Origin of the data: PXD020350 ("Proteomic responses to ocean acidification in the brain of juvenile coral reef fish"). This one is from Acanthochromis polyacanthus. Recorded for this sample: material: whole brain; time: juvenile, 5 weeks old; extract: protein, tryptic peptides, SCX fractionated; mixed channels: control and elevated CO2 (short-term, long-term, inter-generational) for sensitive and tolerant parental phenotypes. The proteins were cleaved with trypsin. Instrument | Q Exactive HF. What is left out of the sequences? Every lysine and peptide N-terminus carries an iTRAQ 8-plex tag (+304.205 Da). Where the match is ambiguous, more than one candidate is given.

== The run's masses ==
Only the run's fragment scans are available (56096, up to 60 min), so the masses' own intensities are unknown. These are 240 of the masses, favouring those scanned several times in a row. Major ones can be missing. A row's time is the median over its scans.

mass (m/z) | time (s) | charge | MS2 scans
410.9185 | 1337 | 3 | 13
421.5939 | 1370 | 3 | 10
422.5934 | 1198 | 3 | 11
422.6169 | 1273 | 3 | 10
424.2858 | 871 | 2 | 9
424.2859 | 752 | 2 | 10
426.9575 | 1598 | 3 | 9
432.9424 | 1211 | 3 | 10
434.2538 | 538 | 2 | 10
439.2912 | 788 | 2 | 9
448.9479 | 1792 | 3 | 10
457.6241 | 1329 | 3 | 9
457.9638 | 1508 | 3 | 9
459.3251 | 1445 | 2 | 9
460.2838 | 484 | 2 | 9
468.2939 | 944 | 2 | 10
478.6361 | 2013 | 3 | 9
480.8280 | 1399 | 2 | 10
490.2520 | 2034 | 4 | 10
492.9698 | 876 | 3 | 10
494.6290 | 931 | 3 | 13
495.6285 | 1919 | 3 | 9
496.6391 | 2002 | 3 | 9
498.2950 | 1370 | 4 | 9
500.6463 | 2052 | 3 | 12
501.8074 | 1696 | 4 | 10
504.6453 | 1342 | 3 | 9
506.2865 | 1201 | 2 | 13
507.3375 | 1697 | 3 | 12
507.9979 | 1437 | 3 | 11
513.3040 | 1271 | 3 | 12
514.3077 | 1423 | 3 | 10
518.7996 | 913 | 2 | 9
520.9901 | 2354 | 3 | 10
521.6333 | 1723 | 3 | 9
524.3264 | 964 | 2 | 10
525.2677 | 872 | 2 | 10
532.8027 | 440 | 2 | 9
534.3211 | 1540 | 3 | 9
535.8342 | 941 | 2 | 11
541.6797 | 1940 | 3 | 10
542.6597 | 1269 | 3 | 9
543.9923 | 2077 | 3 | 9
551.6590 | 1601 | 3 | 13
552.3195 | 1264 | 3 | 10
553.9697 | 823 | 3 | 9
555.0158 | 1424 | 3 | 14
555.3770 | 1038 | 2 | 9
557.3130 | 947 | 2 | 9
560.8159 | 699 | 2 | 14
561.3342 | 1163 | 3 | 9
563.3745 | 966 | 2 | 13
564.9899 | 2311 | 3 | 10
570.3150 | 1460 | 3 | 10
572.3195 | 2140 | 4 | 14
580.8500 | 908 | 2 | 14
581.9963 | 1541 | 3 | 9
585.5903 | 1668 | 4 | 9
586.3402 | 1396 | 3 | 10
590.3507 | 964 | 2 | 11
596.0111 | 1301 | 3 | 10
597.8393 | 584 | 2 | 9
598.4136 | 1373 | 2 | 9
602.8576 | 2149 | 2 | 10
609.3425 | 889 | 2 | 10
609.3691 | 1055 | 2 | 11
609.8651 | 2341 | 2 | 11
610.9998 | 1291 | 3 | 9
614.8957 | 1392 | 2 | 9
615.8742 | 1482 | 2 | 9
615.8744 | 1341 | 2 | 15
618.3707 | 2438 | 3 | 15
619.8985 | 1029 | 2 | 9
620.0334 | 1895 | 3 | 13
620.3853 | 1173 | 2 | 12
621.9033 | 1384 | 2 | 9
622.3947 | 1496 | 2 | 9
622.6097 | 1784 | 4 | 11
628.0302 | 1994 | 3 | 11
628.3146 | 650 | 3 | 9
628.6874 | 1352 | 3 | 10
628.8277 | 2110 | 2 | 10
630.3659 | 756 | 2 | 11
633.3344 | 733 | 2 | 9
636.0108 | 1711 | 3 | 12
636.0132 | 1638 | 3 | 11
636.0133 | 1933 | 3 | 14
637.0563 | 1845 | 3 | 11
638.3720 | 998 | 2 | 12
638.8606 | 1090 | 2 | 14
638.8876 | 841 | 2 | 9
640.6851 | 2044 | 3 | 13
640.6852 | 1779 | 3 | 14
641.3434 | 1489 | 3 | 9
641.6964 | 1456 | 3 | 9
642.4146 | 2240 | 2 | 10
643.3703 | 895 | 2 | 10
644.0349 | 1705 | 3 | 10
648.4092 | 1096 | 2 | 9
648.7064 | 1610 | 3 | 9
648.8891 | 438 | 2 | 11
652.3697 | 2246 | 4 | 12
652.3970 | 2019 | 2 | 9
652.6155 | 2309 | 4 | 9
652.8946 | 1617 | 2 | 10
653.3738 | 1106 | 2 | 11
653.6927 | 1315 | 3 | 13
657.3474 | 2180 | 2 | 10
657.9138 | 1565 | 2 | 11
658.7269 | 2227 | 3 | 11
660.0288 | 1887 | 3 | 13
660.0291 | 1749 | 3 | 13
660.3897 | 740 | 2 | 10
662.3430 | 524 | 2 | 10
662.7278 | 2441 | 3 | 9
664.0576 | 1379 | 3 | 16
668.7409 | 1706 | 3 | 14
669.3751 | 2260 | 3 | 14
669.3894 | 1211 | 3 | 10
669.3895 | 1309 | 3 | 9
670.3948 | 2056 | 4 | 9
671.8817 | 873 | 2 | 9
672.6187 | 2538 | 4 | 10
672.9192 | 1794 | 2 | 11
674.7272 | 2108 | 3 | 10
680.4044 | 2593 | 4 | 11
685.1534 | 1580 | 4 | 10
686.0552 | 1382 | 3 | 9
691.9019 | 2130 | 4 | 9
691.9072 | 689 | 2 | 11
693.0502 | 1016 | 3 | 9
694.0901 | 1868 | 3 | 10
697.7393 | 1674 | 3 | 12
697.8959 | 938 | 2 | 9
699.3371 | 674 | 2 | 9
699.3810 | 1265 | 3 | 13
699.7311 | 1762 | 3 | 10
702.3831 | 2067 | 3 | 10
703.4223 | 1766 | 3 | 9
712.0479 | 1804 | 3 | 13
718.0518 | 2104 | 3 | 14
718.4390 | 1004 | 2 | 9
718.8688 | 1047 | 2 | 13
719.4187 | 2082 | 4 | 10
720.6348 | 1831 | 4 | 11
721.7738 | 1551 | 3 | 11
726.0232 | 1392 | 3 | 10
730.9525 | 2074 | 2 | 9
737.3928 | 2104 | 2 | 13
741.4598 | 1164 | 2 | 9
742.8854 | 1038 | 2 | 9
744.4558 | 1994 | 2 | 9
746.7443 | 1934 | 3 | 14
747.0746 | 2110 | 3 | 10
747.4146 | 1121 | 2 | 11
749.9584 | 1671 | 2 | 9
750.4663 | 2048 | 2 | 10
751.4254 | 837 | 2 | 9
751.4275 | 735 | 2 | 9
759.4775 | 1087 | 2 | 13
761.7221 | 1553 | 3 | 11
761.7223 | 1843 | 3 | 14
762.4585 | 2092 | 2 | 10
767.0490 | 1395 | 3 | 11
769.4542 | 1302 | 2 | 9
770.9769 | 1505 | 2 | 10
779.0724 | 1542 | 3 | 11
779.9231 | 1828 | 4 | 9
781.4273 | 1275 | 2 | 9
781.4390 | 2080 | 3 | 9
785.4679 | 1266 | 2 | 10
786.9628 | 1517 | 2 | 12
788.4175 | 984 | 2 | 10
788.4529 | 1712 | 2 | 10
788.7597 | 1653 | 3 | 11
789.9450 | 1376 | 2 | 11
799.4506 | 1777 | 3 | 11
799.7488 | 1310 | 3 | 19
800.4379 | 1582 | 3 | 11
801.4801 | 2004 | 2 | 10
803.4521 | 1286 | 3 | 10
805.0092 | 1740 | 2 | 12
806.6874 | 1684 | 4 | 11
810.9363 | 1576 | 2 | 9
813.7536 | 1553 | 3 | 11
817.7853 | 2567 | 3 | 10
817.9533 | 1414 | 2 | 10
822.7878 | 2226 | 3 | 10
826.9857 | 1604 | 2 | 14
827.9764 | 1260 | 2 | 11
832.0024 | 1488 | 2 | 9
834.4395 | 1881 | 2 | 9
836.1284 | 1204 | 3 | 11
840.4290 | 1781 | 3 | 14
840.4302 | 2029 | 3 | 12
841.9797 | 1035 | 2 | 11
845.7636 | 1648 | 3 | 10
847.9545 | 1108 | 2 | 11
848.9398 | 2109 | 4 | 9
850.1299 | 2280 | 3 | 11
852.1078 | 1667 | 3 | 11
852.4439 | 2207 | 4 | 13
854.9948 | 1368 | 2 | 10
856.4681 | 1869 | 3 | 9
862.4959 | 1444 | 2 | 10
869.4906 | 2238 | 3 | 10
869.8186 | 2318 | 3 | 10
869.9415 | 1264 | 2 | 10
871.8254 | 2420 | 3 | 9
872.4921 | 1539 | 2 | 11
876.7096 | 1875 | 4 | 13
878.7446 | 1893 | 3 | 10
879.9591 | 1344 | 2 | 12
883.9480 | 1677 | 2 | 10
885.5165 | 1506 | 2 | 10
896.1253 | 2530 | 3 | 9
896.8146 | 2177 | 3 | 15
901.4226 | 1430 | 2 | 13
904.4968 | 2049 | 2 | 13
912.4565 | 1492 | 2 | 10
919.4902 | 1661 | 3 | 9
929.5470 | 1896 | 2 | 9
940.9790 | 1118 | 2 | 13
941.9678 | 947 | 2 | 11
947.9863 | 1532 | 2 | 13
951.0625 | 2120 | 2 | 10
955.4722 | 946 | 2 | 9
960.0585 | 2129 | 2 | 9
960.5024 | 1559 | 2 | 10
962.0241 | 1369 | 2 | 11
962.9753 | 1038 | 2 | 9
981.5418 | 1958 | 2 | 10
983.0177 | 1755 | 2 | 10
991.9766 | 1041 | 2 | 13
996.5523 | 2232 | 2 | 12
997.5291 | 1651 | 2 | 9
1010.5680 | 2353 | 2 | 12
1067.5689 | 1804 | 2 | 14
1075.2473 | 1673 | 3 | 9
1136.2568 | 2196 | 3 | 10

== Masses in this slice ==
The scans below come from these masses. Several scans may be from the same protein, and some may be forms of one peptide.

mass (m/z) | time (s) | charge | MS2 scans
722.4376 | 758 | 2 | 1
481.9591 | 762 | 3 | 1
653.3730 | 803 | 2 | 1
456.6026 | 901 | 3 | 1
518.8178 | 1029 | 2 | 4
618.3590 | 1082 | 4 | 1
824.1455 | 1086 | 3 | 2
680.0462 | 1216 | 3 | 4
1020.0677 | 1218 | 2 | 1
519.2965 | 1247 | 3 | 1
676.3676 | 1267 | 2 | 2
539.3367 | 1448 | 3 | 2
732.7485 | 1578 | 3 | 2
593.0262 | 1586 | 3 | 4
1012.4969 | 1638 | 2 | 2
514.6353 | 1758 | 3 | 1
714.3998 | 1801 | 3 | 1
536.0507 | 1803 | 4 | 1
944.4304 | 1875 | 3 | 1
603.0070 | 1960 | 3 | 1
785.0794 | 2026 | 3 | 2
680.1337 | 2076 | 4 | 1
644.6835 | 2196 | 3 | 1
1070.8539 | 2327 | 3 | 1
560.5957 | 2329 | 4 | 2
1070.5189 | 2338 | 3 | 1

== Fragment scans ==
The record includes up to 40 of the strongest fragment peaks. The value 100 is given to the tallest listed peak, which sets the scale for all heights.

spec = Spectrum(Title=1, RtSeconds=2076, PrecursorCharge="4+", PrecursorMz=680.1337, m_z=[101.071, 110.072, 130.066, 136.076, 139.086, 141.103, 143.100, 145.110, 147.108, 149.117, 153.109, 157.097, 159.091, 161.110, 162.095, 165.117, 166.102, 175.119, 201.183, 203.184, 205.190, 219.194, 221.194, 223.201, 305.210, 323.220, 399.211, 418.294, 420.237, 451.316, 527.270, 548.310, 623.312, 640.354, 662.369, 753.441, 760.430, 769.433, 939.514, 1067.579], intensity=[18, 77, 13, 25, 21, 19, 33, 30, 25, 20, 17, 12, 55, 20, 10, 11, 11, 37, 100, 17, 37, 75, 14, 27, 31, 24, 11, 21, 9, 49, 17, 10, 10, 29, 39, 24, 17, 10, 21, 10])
Explained peaks: {"175.12": "y1 +R", "399.21": "y3 +HS", "527.27": "y4 +Q", "640.35": "y5 +I", "753.44": "y6 +L", "939.51": "y7 +W", "1067.58": "y8 +Q", "548.31": "b4 2+", "662.37": "b6 2+ +ID", "769.43": "b8 2+ +IT", "760.43": "b8-H2O 2+", "101.07": "immonium Q", "110.07": "immonium H", "159.09": "immonium W", "305.21": "whole tag"}
First choice: EKDNIDITLQWLIQHSR, secure, 99%
From: ADP-ribosylation factor-like 8A (A0A3Q1FS07)

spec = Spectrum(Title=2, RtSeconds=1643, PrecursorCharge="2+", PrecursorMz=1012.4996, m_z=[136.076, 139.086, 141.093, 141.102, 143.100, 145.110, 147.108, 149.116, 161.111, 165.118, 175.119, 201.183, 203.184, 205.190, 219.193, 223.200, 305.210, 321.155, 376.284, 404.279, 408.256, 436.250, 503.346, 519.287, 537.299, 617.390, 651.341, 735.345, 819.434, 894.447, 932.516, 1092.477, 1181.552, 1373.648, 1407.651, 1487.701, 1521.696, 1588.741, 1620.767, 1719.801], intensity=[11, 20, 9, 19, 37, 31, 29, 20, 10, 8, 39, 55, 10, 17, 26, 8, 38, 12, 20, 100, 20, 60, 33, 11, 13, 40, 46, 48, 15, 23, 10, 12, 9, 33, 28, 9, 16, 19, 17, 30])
Explained peaks: {"175.12": "y1 +R", "735.35": "y5", "1092.48": "y8 +QND", "1373.65": "y11 +PAI", "1487.70": "y12 +N", "1588.74": "y13 +T", "436.25": "b1 +M", "537.30": "b2 +T", "651.34": "b3 +N", "819.43": "b5 +PA", "932.52": "b6 +I", "321.16": "y2-NH3", "519.29": "b2-H2O", "408.26": "a1", "136.08": "immonium Y", "305.21": "whole tag"}
First choice: MTNPAIQNDFSYYR, secure, 99%
From: Family with sequence similarity 49 member A, like (A0A3Q1FMM9)

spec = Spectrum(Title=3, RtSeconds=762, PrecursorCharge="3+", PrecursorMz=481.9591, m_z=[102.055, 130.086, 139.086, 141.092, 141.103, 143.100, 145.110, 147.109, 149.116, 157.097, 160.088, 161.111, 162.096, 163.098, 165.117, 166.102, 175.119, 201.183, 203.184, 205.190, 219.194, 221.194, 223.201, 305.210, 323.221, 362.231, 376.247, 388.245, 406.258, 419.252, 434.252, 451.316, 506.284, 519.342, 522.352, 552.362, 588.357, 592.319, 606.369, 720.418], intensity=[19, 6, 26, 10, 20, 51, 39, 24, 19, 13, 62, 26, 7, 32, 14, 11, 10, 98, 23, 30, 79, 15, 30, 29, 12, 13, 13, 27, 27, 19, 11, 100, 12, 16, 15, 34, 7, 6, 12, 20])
Explained peaks: {"451.32": "y1 +K", "552.36": "y2 +T", "406.26": "b1 +T", "519.34": "b2 +L", "606.37": "b3 +S", "720.42": "b4 +N", "588.36": "b3-H2O", "305.21": "whole tag"}
First choice: TLSNATTK, secure, 99%
From: Family with sequence similarity 49 member A, like (A0A3Q1FMM9)

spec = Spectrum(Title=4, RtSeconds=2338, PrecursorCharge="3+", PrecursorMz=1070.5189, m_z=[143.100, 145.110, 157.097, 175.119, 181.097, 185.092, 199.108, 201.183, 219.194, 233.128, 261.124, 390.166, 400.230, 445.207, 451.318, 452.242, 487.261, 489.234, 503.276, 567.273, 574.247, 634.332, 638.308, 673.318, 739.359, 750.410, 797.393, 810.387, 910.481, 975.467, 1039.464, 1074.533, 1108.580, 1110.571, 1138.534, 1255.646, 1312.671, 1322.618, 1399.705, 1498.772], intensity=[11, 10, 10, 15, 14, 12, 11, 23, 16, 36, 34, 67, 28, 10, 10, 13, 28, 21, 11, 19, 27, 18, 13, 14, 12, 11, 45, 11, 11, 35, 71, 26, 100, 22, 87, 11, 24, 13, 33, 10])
Explained peaks: {"175.12": "y1 +R", "400.23": "y4 +PAG", "487.26": "y5 +S", "634.33": "y6 +F", "797.39": "y7 +Y", "910.48": "y8 +I", "1108.58": "y10 +PT", "1255.65": "y11 +F", "1312.67": "y12 +G", "1399.71": "y13 +S", "1498.77": "y14 +V", "452.24": "b1 +M[Oxidation]", "567.27": "b2 +D", "638.31": "b3 +A", "739.36": "b4 +T", "810.39": "b5 +A", "1039.46": "b7 +ND", "1138.53": "b8 +V", "1322.62": "b10 +PS", "503.28": "b2-CH4SO", "975.47": "b7-CH4SO", "1074.53": "b8-CH4SO", "157.10": "PS-CO internal", "181.10": "PT-H2O internal", "185.09": "PS internal", "199.11": "PT internal", "233.13": "PY-CO internal", "261.12": "PY internal", "390.17": "PYE internal", "445.21": "PSPY internal", "489.23": "PYEV internal", "574.25": "PSPYE internal", "673.32": "PSPYEV internal"}
First choice: M[Oxidation]DATANDVPSPYEVSGFPTIYFSPAGR, secure, 99%
From: Protein disulfide-isomerase (A0A3Q1H9U4)

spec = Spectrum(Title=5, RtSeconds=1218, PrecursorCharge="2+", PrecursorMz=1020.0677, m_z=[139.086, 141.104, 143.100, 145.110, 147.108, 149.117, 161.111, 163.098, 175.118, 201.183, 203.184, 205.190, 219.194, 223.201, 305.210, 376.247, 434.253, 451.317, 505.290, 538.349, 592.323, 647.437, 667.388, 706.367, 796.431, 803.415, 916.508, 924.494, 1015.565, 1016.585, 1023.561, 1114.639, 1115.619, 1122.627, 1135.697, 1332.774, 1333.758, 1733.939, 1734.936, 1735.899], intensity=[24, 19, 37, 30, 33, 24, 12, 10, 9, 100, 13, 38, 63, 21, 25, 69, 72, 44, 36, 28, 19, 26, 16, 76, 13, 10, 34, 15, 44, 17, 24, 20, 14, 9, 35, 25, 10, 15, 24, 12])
Explained peaks: {"451.32": "y1 +K", "538.35": "y2 +S", "667.39": "y3 +E", "796.43": "y4 +E", "924.49": "y5 +Q", "1023.56": "y6 +V", "1122.63": "y7 +V", "1332.77": "y9 +PL", "434.25": "b1 +E", "505.29": "b2 +A", "592.32": "b3 +S", "706.37": "b4 +N", "803.42": "b5 +P", "916.51": "b6 +L", "1015.57": "b7 +V", "1114.64": "b8 +V", "305.21": "whole tag"}
First choice: EASNPLVVQEESK with an M+1 precursor, secure, 99%
From: Protein disulfide-isomerase (A0A3Q1H9U4)

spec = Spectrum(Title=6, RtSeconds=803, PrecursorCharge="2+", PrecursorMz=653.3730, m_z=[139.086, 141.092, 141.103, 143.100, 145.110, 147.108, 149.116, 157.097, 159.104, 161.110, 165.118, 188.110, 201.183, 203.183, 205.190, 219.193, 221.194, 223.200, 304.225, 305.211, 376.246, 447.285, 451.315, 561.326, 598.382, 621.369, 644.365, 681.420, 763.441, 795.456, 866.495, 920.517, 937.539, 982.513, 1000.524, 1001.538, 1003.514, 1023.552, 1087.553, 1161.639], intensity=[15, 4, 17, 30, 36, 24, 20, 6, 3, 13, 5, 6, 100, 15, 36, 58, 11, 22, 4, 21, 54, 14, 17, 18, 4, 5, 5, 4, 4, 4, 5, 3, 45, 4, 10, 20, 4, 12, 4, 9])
Explained peaks: {"451.32": "y1 +K", "598.38": "y2 +F", "376.25": "b1 +A", "644.37": "p-H2O 2+", "305.21": "whole tag"}
First choice: AGSGMFK, outside chance, 30%
From: Dynein axonemal heavy chain 10 (A0A3Q1G9E8), if the peptide is right

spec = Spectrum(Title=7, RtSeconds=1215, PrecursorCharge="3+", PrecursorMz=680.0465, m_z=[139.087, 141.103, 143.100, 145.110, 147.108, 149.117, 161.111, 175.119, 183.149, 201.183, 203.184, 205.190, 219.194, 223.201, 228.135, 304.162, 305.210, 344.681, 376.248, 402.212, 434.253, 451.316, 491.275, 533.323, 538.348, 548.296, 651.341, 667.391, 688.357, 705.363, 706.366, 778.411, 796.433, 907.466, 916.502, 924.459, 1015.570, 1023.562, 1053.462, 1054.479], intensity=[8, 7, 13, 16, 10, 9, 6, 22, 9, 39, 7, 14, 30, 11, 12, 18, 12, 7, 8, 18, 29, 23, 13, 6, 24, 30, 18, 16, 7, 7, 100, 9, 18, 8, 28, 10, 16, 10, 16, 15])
Explained peaks: {"451.32": "y1 +K", "538.35": "y2 +S", "667.39": "y3 +E", "796.43": "y4 +E", "1023.56": "y6 +VQ", "434.25": "b1 +E", "706.37": "b4 +ASN", "916.50": "b6 +PL", "1015.57": "b7 +V", "907.47": "y5-NH3", "688.36": "b4-H2O", "228.14": "VQ internal", "305.21": "whole tag"}
First choice: EASNPLVVQEESK, secure, 99%
From: Protein disulfide-isomerase (A0A3Q1H9U4)

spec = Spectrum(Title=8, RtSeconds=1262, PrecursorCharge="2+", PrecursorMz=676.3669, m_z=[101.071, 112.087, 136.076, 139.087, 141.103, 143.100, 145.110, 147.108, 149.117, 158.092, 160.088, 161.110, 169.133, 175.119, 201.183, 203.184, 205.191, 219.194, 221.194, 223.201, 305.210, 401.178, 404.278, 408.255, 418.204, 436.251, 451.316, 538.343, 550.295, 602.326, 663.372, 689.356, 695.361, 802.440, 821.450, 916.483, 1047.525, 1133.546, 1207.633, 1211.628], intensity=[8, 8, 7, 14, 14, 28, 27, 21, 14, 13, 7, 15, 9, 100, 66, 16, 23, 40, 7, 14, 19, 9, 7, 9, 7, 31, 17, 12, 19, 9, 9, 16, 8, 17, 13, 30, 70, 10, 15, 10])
Explained peaks: {"175.12": "y1 +R", "418.20": "y3 +QD", "602.33": "y5 +AI", "689.36": "y6 +S", "802.44": "y7 +L", "916.48": "y8 +N", "436.25": "b1 +M", "550.30": "b2 +N", "663.37": "b3 +L", "821.45": "b5 +SA", "158.09": "y1-NH3", "401.18": "y3-NH3", "408.26": "a1", "101.07": "immonium Q", "112.09": "immonium R-NH3", "305.21": "whole tag"}
First choice: MNLSAIQDR, secure, 99%
From: ADP-ribosylation factor-like 8A (A0A3Q1FS07)

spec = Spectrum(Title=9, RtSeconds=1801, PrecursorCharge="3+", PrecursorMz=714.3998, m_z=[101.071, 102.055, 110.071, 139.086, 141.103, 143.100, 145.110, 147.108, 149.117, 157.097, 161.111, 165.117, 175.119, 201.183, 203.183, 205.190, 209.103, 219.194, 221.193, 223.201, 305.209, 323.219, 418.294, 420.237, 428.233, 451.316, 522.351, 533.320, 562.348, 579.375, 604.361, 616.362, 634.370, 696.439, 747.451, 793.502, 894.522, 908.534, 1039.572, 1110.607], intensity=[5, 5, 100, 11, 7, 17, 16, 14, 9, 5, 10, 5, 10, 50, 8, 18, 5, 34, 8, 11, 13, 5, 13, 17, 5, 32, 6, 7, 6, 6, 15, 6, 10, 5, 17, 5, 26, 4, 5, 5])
Explained peaks: {"451.32": "y1 +K", "579.38": "y2 +Q", "793.50": "y4 +TL", "908.53": "y5 +D", "1039.57": "y6 +M", "1110.61": "y7 +A", "420.24": "b1 +D", "533.32": "b2 +I", "634.37": "b3 +T", "747.45": "b4 +L", "894.52": "b5 +F", "562.35": "y2-NH3", "616.36": "b3-H2O", "209.10": "HA internal", "101.07": "immonium Q", "110.07": "immonium H", "305.21": "whole tag"}
First choice: DITLFHAMDTLQK, secure, 99%
From: a variant or close relative of Metastasis associated 1 family, member 3 (A0A3Q1FXX4)

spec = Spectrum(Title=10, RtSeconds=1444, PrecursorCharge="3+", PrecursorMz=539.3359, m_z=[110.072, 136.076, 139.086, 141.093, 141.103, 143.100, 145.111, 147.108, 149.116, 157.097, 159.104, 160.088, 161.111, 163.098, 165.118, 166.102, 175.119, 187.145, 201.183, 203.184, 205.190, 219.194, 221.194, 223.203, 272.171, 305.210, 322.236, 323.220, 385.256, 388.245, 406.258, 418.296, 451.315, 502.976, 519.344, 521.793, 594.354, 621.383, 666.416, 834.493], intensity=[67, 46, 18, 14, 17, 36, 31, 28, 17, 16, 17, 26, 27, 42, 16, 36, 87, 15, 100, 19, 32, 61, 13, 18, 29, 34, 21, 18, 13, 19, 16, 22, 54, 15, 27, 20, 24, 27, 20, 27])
Explained peaks: {"175.12": "y1 +R", "385.26": "y3 +PL", "406.26": "b1 +T", "519.34": "b2 +I", "666.42": "b3 +F", "621.38": "y5-NH3", "834.49": "y8-NH3", "305.21": "whole tag"}
First choice: TIFVGGVPRPLR, probable, 90%
From: Cytoplasmic polyadenylation element binding protein 2 (A0A3Q1FNA4)

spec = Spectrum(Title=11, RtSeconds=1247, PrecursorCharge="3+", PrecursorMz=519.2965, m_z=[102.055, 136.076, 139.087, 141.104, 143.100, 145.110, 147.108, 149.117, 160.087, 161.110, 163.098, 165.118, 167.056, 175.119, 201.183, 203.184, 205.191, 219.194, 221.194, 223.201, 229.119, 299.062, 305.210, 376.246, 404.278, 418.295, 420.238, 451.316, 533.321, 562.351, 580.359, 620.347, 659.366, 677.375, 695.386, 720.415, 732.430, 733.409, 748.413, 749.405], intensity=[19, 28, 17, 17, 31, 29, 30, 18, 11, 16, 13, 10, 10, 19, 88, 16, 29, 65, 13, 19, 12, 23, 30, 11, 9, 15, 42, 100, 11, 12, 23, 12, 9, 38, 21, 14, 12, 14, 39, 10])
Explained peaks: {"451.32": "y1 +K", "580.36": "y2 +E", "695.39": "y3 +D", "420.24": "b1 +D", "533.32": "b2 +L", "620.35": "b3 +S", "677.38": "b4 +G", "748.41": "b5 +A", "562.35": "y2-H2O", "659.37": "b4-H2O", "720.42": "a5", "102.06": "immonium E", "305.21": "whole tag"}
First choice: DLSGALDEK, secure, 99%
From: ADP-ribosylation factor-like 8A (A0A3Q1FS07)

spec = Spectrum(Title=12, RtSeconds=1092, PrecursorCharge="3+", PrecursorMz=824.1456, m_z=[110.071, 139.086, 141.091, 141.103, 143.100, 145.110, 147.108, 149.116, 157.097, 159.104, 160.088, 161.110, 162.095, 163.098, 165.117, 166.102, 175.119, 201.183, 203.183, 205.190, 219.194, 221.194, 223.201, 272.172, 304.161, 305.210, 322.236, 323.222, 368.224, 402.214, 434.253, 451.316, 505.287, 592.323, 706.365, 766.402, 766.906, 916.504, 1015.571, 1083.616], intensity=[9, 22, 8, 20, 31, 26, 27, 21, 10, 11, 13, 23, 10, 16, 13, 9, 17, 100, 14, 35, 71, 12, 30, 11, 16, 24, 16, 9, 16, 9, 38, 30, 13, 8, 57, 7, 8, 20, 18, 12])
Against scan 7, the neutral mass is about 432.30 Da heavier. The peaks in common include that scan's b1, b4, b6, b7 and y1.
Explained peaks: {"451.32": "y1 +K", "434.25": "b1 +E", "505.29": "b2 +A", "592.32": "b3 +S", "706.37": "b4 +N", "916.50": "b6 +PL", "1015.57": "b7 +V", "305.21": "whole tag"}
First choice: EASNPLVVQEESKK, secure, 99%
From: Protein disulfide-isomerase (A0A3Q1H9U4)

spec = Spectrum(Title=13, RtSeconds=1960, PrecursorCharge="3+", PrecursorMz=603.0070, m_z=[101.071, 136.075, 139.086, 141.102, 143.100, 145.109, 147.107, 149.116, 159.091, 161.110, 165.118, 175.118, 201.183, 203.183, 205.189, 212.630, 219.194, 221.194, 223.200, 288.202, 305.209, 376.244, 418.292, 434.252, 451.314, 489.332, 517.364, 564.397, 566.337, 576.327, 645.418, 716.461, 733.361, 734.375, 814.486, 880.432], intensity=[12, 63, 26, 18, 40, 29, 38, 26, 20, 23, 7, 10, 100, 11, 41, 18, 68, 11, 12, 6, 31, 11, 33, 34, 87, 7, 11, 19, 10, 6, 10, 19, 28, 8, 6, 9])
Explained peaks: {"451.31": "y1 +K", "564.40": "y2 +L", "814.49": "y4 +SY", "434.25": "b1 +E", "733.36": "b4 +PSD", "880.43": "b5 +F", "136.08": "immonium Y", "305.21": "whole tag"}
First choice: EPSDFISYLK, probable, 90%
From: Protein disulfide-isomerase (A0A3Q1H9U4)

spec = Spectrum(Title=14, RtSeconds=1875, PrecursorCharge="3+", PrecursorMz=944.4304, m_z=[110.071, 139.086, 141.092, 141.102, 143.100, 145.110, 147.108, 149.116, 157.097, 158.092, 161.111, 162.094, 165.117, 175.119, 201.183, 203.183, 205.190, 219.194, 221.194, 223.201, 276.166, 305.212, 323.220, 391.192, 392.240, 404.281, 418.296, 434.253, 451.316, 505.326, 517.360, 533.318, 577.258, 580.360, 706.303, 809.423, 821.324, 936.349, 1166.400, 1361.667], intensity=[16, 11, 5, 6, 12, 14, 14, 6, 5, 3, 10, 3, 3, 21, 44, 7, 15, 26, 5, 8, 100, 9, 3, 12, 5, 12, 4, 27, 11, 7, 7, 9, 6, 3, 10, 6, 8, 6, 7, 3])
Explained peaks: {"175.12": "y1 +R", "276.17": "y2 +T", "391.19": "y3 +D", "577.26": "y5 +AD", "706.30": "y6 +E", "821.32": "y7 +D", "936.35": "y8 +D", "1166.40": "y10 +DD", "434.25": "b1 +E", "533.32": "b2 +V", "809.42": "b4 +FE", "158.09": "y1-NH3", "505.33": "a2", "305.21": "whole tag"}
First choice: EVFEFRPELVDDDDDEADDTR, secure, 99%
From: Zinc finger CCCH domain-containing protein 15 (A0A3Q1GE34)

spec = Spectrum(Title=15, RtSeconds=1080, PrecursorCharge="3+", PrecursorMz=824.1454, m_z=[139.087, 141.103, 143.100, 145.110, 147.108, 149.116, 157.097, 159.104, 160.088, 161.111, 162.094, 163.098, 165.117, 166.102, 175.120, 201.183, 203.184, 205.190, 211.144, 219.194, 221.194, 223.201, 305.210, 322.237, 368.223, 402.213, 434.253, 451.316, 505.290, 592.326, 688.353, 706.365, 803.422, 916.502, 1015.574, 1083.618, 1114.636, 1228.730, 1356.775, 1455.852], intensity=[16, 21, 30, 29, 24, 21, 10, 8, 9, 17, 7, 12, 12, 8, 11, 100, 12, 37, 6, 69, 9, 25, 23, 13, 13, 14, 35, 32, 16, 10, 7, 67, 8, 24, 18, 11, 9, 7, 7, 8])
Same precursor as scan 12 and at about the same time. Shared peaks include that scan's b1, b2, b3, b4, b6, b7 and y1.
Explained peaks: {"451.32": "y1 +K", "1228.73": "y5", "1356.78": "y6 +Q", "1455.85": "y7 +V", "434.25": "b1 +E", "505.29": "b2 +A", "592.33": "b3 +S", "706.37": "b4 +N", "803.42": "b5 +P", "916.50": "b6 +L", "1015.57": "b7 +V", "1114.64": "b8 +V", "688.35": "b4-H2O", "305.21": "whole tag"}
First choice: EASNPLVVQEESKK, secure, 99%
From: Protein disulfide-isomerase (A0A3Q1H9U4)

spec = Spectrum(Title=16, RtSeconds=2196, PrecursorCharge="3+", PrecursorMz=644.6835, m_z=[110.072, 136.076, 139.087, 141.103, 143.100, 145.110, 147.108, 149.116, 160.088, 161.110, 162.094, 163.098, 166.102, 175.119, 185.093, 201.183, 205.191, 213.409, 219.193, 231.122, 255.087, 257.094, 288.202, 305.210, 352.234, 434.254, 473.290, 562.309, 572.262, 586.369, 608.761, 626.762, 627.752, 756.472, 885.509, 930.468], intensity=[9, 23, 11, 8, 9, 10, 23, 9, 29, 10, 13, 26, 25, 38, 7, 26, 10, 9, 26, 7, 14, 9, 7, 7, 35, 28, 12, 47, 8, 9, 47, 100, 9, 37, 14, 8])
Explained peaks: {"175.12": "y1 +R", "288.20": "y2 +L", "473.29": "y4 +NA", "586.37": "y5 +L", "756.47": "y7 +GL", "885.51": "y8 +E", "434.25": "b1 +E", "562.31": "b2 +Q", "305.21": "whole tag"}
First choice: EQPSN[Deamidated]SVEGLLNALR, favoured, 70%; EQPSNSVEGLLNALR with an M+1 precursor, outside chance, 15%
From: Family with sequence similarity 49 member A, like (A0A3Q1FMM9)

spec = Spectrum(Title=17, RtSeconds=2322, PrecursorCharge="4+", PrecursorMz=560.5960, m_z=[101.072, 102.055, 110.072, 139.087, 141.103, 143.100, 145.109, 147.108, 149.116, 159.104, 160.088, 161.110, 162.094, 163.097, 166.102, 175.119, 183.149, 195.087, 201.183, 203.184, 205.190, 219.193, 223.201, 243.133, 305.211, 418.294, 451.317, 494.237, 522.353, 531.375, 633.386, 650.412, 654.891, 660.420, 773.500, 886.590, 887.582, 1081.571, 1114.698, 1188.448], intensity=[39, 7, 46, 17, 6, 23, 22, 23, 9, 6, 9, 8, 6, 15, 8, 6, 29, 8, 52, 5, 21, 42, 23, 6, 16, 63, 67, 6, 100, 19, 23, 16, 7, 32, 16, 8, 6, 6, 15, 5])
Explained peaks: nothing assigned
First choice: no confident match

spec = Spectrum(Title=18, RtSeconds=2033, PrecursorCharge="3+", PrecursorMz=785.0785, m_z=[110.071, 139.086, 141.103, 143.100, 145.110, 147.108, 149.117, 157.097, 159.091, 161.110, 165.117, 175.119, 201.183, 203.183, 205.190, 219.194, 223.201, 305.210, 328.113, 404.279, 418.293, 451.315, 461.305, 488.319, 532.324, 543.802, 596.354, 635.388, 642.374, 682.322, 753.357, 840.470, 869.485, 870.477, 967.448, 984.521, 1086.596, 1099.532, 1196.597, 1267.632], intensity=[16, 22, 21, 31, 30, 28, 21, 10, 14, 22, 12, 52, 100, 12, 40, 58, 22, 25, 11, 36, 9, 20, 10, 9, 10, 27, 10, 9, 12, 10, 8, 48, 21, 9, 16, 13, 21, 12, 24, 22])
Explained peaks: {"175.12": "y1 +R", "488.32": "y4 +LVT", "635.39": "y5 +F", "869.49": "y7 +SF", "984.52": "y8 +D", "1099.53": "y9 +D", "1196.60": "y10 +P", "1267.63": "y11 +A", "461.31": "b1 +R", "1086.60": "b6", "543.80": "b6 2+", "840.47": "b4-H2O", "328.11": "PDD internal", "159.09": "immonium W", "305.21": "whole tag"}
First choice: RPNWIDAPDDSFFLVTR, secure, 99%
From: Metastasis associated 1 family, member 3 (A0A3Q1FXX4)

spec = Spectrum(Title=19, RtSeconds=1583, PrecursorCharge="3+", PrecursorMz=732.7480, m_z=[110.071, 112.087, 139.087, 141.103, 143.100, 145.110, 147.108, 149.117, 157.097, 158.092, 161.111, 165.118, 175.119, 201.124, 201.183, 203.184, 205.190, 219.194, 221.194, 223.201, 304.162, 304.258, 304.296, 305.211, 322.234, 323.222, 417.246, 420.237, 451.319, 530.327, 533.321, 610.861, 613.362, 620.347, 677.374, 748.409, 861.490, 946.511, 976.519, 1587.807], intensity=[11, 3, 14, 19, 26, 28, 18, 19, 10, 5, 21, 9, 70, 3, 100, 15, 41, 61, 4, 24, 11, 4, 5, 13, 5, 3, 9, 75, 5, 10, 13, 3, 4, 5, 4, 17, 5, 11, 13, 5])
Against scan 11, the neutral mass is about 640.35 Da heavier. Recurring here: that scan's b1, b2, b3, b4 and b5.
Explained peaks: {"175.12": "y1 +R", "304.16": "y2 +E", "417.25": "y3 +I", "530.33": "y4 +L", "610.86": "y7 2+ +EKE", "420.24": "b1 +D", "533.32": "b2 +L", "620.35": "b3 +S", "677.37": "b4 +G", "748.41": "b5 +A", "861.49": "b6 +L", "976.52": "b7 +D", "158.09": "y1-NH3", "112.09": "immonium R-NH3", "305.21": "whole tag"}
First choice: DLSGALDEKELIER, secure, 99%
From: ADP-ribosylation factor-like 8A (A0A3Q1FS07)

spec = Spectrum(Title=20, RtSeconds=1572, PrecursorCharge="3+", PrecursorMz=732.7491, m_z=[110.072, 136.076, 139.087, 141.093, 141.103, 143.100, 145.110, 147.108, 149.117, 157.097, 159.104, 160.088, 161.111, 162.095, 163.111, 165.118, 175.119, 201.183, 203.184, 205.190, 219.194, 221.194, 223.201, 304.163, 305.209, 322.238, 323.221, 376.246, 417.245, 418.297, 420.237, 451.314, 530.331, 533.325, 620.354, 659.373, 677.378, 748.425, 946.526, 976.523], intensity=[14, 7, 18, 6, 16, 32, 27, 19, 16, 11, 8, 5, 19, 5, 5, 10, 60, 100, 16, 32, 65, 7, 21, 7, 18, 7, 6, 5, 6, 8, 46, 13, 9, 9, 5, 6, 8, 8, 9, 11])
The same precursor as scan 19 and at about the same time. The peaks in common include scan 19's b3, b4, b5, b7, y1, y2, y3 and y4.
Explained peaks: {"175.12": "y1 +R", "304.16": "y2 +E", "417.25": "y3 +I", "530.33": "y4 +L", "659.37": "y5 +E", "420.24": "b1 +D", "533.33": "b2 +L", "620.35": "b3 +S", "677.38": "b4 +G", "748.43": "b5 +A", "976.52": "b7 +LD"}
First choice: DLSGALDEKELIER, secure, 99%
From: ADP-ribosylation factor-like 8A (A0A3Q1FS07)

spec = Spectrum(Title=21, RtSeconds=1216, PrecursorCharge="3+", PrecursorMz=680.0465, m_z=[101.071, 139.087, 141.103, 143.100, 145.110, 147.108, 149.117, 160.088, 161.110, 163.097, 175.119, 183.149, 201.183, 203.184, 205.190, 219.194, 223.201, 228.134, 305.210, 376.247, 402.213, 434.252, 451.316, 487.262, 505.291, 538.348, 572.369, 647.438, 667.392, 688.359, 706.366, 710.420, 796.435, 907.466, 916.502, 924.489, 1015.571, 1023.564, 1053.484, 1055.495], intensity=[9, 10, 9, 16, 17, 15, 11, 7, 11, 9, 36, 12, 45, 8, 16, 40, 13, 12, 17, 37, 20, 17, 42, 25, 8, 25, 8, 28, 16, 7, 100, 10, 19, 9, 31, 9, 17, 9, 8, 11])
Same precursor as scan 7 and at about the same time. The peaks in common include scan 7's b4, b6, b7, y1, y2, y3, y4 and y6.
Explained peaks: {"451.32": "y1 +K", "538.35": "y2 +S", "667.39": "y3 +E", "796.44": "y4 +E", "924.49": "y5 +Q", "1023.56": "y6 +V", "434.25": "b1 +E", "505.29": "b2 +A", "706.37": "b4 +SN", "916.50": "b6 +PL", "1015.57": "b7 +V", "907.47": "y5-NH3", "688.36": "b4-H2O", "228.13": "VQ internal", "101.07": "immonium Q", "305.21": "whole tag"}
First choice: EASNPLVVQEESK, secure, 99%
From: Protein disulfide-isomerase (A0A3Q1H9U4)

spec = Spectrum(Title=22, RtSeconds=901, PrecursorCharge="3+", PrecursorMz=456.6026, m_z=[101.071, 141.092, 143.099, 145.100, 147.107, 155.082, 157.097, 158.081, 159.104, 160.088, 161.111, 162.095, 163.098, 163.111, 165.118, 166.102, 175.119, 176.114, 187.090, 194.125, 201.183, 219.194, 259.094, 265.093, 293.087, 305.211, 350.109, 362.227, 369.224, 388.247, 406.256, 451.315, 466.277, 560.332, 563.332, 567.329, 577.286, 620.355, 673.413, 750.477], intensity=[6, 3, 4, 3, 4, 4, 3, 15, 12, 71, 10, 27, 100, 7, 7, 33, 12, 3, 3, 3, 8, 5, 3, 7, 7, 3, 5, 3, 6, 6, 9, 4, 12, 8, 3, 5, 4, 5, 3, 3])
Explained peaks: {"175.12": "y1 +R", "369.22": "y3 +PP", "466.28": "y4 +P", "567.33": "y5 +T", "406.26": "b1 +T", "560.33": "b3 +PG", "673.41": "b4 +L", "101.07": "immonium Q", "305.21": "whole tag"}
First choice: TPGLQTPPPR, probable, 90%
From: Metastasis associated 1 family, member 3 (A0A3Q1FXX4)

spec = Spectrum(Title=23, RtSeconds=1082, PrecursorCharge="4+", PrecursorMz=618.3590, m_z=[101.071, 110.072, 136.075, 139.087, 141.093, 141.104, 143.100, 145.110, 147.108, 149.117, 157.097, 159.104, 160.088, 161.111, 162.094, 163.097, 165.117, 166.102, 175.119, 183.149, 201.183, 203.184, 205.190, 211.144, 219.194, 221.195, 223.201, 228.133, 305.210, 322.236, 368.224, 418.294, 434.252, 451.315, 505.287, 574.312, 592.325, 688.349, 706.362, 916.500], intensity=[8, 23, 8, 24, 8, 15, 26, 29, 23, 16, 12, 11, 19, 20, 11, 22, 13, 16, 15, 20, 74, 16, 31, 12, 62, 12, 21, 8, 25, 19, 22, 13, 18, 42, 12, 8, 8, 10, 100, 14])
The same neutral mass as scan 15, at another charge and at about the same time. The peaks in common include that scan's b1, b2, b3, b4, b6 and y1.
Explained peaks: {"451.32": "y1 +K", "434.25": "b1 +E", "505.29": "b2 +A", "592.33": "b3 +S", "706.36": "b4 +N", "916.50": "b6 +PL", "574.31": "b3-H2O", "688.35": "b4-H2O", "101.07": "immonium Q", "305.21": "whole tag"}
First choice: EASNPLVVQEESKK, probable, 90%
From: Protein disulfide-isomerase (A0A3Q1H9U4)

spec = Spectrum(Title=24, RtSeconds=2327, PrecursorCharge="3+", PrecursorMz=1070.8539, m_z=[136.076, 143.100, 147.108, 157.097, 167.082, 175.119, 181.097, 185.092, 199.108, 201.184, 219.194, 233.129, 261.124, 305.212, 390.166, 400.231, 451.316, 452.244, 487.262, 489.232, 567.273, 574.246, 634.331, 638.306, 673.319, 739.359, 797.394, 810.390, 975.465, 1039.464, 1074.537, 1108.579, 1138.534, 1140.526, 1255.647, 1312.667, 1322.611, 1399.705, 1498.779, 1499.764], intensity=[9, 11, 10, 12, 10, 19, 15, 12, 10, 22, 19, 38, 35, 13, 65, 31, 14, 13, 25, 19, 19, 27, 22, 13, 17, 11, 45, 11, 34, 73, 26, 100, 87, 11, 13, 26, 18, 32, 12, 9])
Explained peaks: {"175.12": "y1 +R", "400.23": "y4 +PAG", "487.26": "y5 +S", "634.33": "y6 +F", "797.39": "y7 +Y", "1108.58": "y10 +PTI", "1255.65": "y11 +F", "1312.67": "y12 +G", "1399.71": "y13 +S", "1498.78": "y14 +V", "452.24": "b1 +M[Oxidation]", "567.27": "b2 +D", "638.31": "b3 +A", "739.36": "b4 +T", "810.39": "b5 +A", "1039.46": "b7 +ND", "1138.53": "b8 +V", "1322.61": "b10 +PS", "975.47": "b7-CH4SO", "1074.54": "b8-CH4SO", "157.10": "PS-CO internal", "167.08": "PS-H2O internal", "181.10": "PT-H2O internal", "185.09": "PS internal", "199.11": "PT internal", "233.13": "PY-CO internal", "261.12": "PY internal", "390.17": "PYE internal", "489.23": "PYEV internal", "574.25": "PSPYE internal", "673.32": "PSPYEV internal", "136.08": "immonium Y", "305.21": "whole tag"}
First choice: M[Oxidation]DATANDVPSPYEVSGFPTIYFSPAGR with an M+1 precursor, secure, 99%
From: Protein disulfide-isomerase (A0A3Q1H9U4)

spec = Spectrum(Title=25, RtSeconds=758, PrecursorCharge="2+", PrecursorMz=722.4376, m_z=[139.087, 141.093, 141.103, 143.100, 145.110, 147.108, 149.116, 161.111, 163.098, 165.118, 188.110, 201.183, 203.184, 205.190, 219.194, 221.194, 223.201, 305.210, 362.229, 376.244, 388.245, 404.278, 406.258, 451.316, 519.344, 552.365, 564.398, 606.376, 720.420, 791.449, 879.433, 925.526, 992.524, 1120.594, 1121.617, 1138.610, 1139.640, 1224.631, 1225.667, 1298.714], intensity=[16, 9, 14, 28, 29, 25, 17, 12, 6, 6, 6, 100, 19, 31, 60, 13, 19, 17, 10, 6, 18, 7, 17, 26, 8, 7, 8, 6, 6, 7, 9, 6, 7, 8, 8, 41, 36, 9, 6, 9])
Same neutral mass as scan 3, at another charge and at about the same time. Shared peaks include that scan's b1, b2, b3, b4, y1 and y2.
Explained peaks: {"451.32": "y1 +K", "552.37": "y2 +T", "925.53": "y6", "406.26": "b1 +T", "519.34": "b2 +L", "606.38": "b3 +S", "720.42": "b4 +N", "791.45": "b5 +A", "305.21": "whole tag"}
First choice: TLSNATTK, probable, 90%
From: Family with sequence similarity 49 member A, like (A0A3Q1FMM9)

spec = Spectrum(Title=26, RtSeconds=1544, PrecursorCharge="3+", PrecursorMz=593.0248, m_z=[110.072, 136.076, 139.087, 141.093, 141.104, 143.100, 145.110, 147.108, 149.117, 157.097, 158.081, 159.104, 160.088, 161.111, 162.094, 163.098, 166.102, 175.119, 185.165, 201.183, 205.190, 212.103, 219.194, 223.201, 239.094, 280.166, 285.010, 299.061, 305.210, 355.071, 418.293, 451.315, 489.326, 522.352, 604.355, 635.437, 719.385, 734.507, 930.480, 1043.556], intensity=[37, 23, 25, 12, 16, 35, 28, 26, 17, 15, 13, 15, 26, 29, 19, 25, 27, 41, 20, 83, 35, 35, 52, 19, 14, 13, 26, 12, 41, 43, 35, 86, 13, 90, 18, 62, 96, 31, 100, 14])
Explained peaks: {"451.32": "y1 +K", "522.35": "y2 +A", "635.44": "y3 +I", "734.51": "y4 +V", "418.29": "b1 +L", "489.33": "b2 +A", "604.36": "b3 +D", "719.39": "b4 +D", "930.48": "b6 +PN", "1043.56": "b7 +I", "305.21": "whole tag"}
First choice: LADDPNIVIAK, secure, 99%
From: Protein disulfide-isomerase (A0A3Q1H9U4)

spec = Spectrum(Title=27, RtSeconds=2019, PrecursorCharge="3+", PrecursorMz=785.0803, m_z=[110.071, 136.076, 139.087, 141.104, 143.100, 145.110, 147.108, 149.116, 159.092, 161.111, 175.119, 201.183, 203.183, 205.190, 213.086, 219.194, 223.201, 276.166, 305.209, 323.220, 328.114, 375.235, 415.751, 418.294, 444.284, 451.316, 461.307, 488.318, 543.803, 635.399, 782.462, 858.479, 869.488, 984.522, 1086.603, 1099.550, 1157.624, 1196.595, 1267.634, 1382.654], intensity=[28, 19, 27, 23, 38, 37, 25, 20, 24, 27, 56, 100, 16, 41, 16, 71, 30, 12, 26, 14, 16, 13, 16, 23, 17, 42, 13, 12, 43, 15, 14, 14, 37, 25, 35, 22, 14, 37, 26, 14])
The same precursor as scan 18 and at about the same time. Shared peaks include scan 18's y1, y4, y5, y7, y8, y9, y10 and y11.
Explained peaks: {"175.12": "y1 +R", "276.17": "y2 +T", "375.24": "y3 +V", "488.32": "y4 +L", "635.40": "y5 +F", "782.46": "y6 +F", "869.49": "y7 +S", "984.52": "y8 +D", "1099.55": "y9 +D", "1196.60": "y10 +P", "1267.63": "y11 +A", "1382.65": "y12 +D", "461.31": "b1 +R", "858.48": "b4 +PNW", "1086.60": "b6 +ID", "543.80": "b6 2+", "1157.62": "b7 +A", "328.11": "PDD internal", "159.09": "immonium W"}
First choice: RPNWIDAPDDSFFLVTR, secure, 99%
From: Metastasis associated 1 family, member 3 (A0A3Q1FXX4)

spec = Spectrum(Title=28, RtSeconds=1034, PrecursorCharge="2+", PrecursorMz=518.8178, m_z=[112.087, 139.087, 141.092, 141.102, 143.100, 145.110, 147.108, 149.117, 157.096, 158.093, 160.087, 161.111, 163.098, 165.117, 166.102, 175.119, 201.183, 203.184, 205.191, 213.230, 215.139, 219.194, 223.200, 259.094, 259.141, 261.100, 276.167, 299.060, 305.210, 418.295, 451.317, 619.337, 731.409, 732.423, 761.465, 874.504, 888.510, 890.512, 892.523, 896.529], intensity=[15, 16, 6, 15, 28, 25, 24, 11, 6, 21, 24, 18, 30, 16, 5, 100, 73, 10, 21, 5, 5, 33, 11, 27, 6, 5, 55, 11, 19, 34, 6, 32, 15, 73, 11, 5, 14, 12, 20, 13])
Explained peaks: nothing assigned
First choice: unknown

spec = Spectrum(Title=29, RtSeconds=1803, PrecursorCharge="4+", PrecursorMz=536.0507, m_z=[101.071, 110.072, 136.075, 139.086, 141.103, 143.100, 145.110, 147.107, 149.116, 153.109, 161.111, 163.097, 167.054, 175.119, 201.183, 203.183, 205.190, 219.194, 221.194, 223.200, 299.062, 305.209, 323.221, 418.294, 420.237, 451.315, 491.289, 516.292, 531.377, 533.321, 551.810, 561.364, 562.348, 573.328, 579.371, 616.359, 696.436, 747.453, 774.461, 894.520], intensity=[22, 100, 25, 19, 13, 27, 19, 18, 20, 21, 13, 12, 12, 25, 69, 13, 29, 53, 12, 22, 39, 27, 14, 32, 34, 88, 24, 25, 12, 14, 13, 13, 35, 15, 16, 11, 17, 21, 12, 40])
The same neutral mass as scan 9, at another charge and at about the same time. Shared peaks include scan 9's b1, b2, b4, b5, y1 and y2.
Explained peaks: {"451.32": "y1 +K", "579.37": "y2 +Q", "420.24": "b1 +D", "533.32": "b2 +I", "747.45": "b4 +TL", "894.52": "b5 +F", "516.29": "b6 2+ +H", "551.81": "b7 2+ +A", "561.36": "y2-H2O", "562.35": "y2-NH3", "616.36": "b3-H2O", "101.07": "immonium Q", "110.07": "immonium H", "305.21": "whole tag"}
First choice: DITLFHAMDTLQK, secure, 99%
From: a variant or close relative of Metastasis associated 1 family, member 3 (A0A3Q1FXX4)

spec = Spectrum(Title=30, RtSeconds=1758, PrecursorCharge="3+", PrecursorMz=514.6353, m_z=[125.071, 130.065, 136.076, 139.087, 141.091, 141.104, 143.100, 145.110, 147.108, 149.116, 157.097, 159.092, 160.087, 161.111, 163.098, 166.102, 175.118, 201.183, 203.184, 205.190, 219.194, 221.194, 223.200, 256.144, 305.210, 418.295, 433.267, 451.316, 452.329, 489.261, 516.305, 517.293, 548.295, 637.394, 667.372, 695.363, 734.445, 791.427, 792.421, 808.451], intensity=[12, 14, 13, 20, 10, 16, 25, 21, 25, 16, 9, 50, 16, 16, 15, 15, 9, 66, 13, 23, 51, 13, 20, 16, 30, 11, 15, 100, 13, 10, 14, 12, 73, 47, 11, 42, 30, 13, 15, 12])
Explained peaks: {"451.32": "y1 +K", "637.39": "y2 +W", "734.45": "y3 +P", "433.27": "b1 +Q", "548.30": "b2 +D", "695.36": "b3 +F", "808.45": "b4 +L", "791.43": "b4-NH3", "667.37": "a3", "159.09": "immonium W", "305.21": "whole tag"}
First choice: QDFLPWK, secure, 99%
From: Metastasis associated 1 family, member 3 (A0A3Q1FXX4)

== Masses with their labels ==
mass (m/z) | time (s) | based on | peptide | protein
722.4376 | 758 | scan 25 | TLSNATTK | Family with sequence similarity 49 member A, like (A0A3Q1FMM9)
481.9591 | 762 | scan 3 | TLSNATTK | Family with sequence similarity 49 member A, like (A0A3Q1FMM9)
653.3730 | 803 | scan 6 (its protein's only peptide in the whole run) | AGSGMFK (only a guess) | Dynein axonemal heavy chain 10 (A0A3Q1G9E8), if the peptide is right (rests on one peptide)
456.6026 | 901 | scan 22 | TPGLQTPPPR | Metastasis associated 1 family, member 3 (A0A3Q1FXX4)
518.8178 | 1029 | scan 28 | not assigned | -
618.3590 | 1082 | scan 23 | EASNPLVVQEESKK | Protein disulfide-isomerase (A0A3Q1H9U4)
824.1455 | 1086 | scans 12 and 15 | EASNPLVVQEESKK | Protein disulfide-isomerase (A0A3Q1H9U4)
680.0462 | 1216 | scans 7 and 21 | EASNPLVVQEESK | Protein disulfide-isomerase (A0A3Q1H9U4)
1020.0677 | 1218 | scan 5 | EASNPLVVQEESK with an M+1 precursor | Protein disulfide-isomerase (A0A3Q1H9U4)
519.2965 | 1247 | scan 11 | DLSGALDEK | ADP-ribosylation factor-like 8A (A0A3Q1FS07)
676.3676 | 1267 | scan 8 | MNLSAIQDR | ADP-ribosylation factor-like 8A (A0A3Q1FS07)
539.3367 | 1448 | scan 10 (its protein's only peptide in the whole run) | TIFVGGVPRPLR | Cytoplasmic polyadenylation element binding protein 2 (A0A3Q1FNA4) (rests on one peptide)
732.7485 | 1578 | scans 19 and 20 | DLSGALDEKELIER | ADP-ribosylation factor-like 8A (A0A3Q1FS07)
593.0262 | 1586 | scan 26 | LADDPNIVIAK | Protein disulfide-isomerase (A0A3Q1H9U4)
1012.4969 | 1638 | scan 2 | MTNPAIQNDFSYYR | Family with sequence similarity 49 member A, like (A0A3Q1FMM9)
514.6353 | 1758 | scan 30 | QDFLPWK | Metastasis associated 1 family, member 3 (A0A3Q1FXX4)
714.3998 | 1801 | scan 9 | DITLFHAMDTLQK | a variant or close relative of Metastasis associated 1 family, member 3 (A0A3Q1FXX4)
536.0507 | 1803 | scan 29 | DITLFHAMDTLQK | a variant or close relative of Metastasis associated 1 family, member 3 (A0A3Q1FXX4)
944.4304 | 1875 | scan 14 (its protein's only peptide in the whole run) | EVFEFRPELVDDDDDEADDTR | Zinc finger CCCH domain-containing protein 15 (A0A3Q1GE34) (rests on one peptide)
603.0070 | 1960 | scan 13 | EPSDFISYLK | Protein disulfide-isomerase (A0A3Q1H9U4)
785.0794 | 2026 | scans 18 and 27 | RPNWIDAPDDSFFLVTR | Metastasis associated 1 family, member 3 (A0A3Q1FXX4)
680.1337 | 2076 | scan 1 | EKDNIDITLQWLIQHSR | ADP-ribosylation factor-like 8A (A0A3Q1FS07)
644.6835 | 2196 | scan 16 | EQPSN[Deamidated]SVEGLLNALR (uncertain) | Family with sequence similarity 49 member A, like (A0A3Q1FMM9)
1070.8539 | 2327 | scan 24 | M[Oxidation]DATANDVPSPYEVSGFPTIYFSPAGR with an M+1 precursor | Protein disulfide-isomerase (A0A3Q1H9U4)
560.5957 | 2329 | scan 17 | not assigned | -
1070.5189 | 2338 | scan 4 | M[Oxidation]DATANDVPSPYEVSGFPTIYFSPAGR | Protein disulfide-isomerase (A0A3Q1H9U4)

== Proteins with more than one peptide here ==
- Scans 1, 8, 11, 19 and 20: 4 peptides of ADP-ribosylation factor-like 8A (A0A3Q1FS07). These scans cover residues 133-155 and 166-182 of its 187 residues.
- Scans 2, 3, 16 and 25: 3 peptides of Family with sequence similarity 49 member A, like (A0A3Q1FMM9). These scans cover residues 147-160, 200-207 and 290-304 of its 324 residues.
- Scans 4, 5, 7, 12, 13, 15, 21, 23, 24 and 26: 5 peptides of Protein disulfide-isomerase (A0A3Q1H9U4). These scans cover residues 404-441, 453-462 and 464-477 of its 488 residues.
- Scans 9, 18, 22, 27, 29 and 30: 4 peptides of Metastasis associated 1 family, member 3 (A0A3Q1FXX4) or of its close relatives.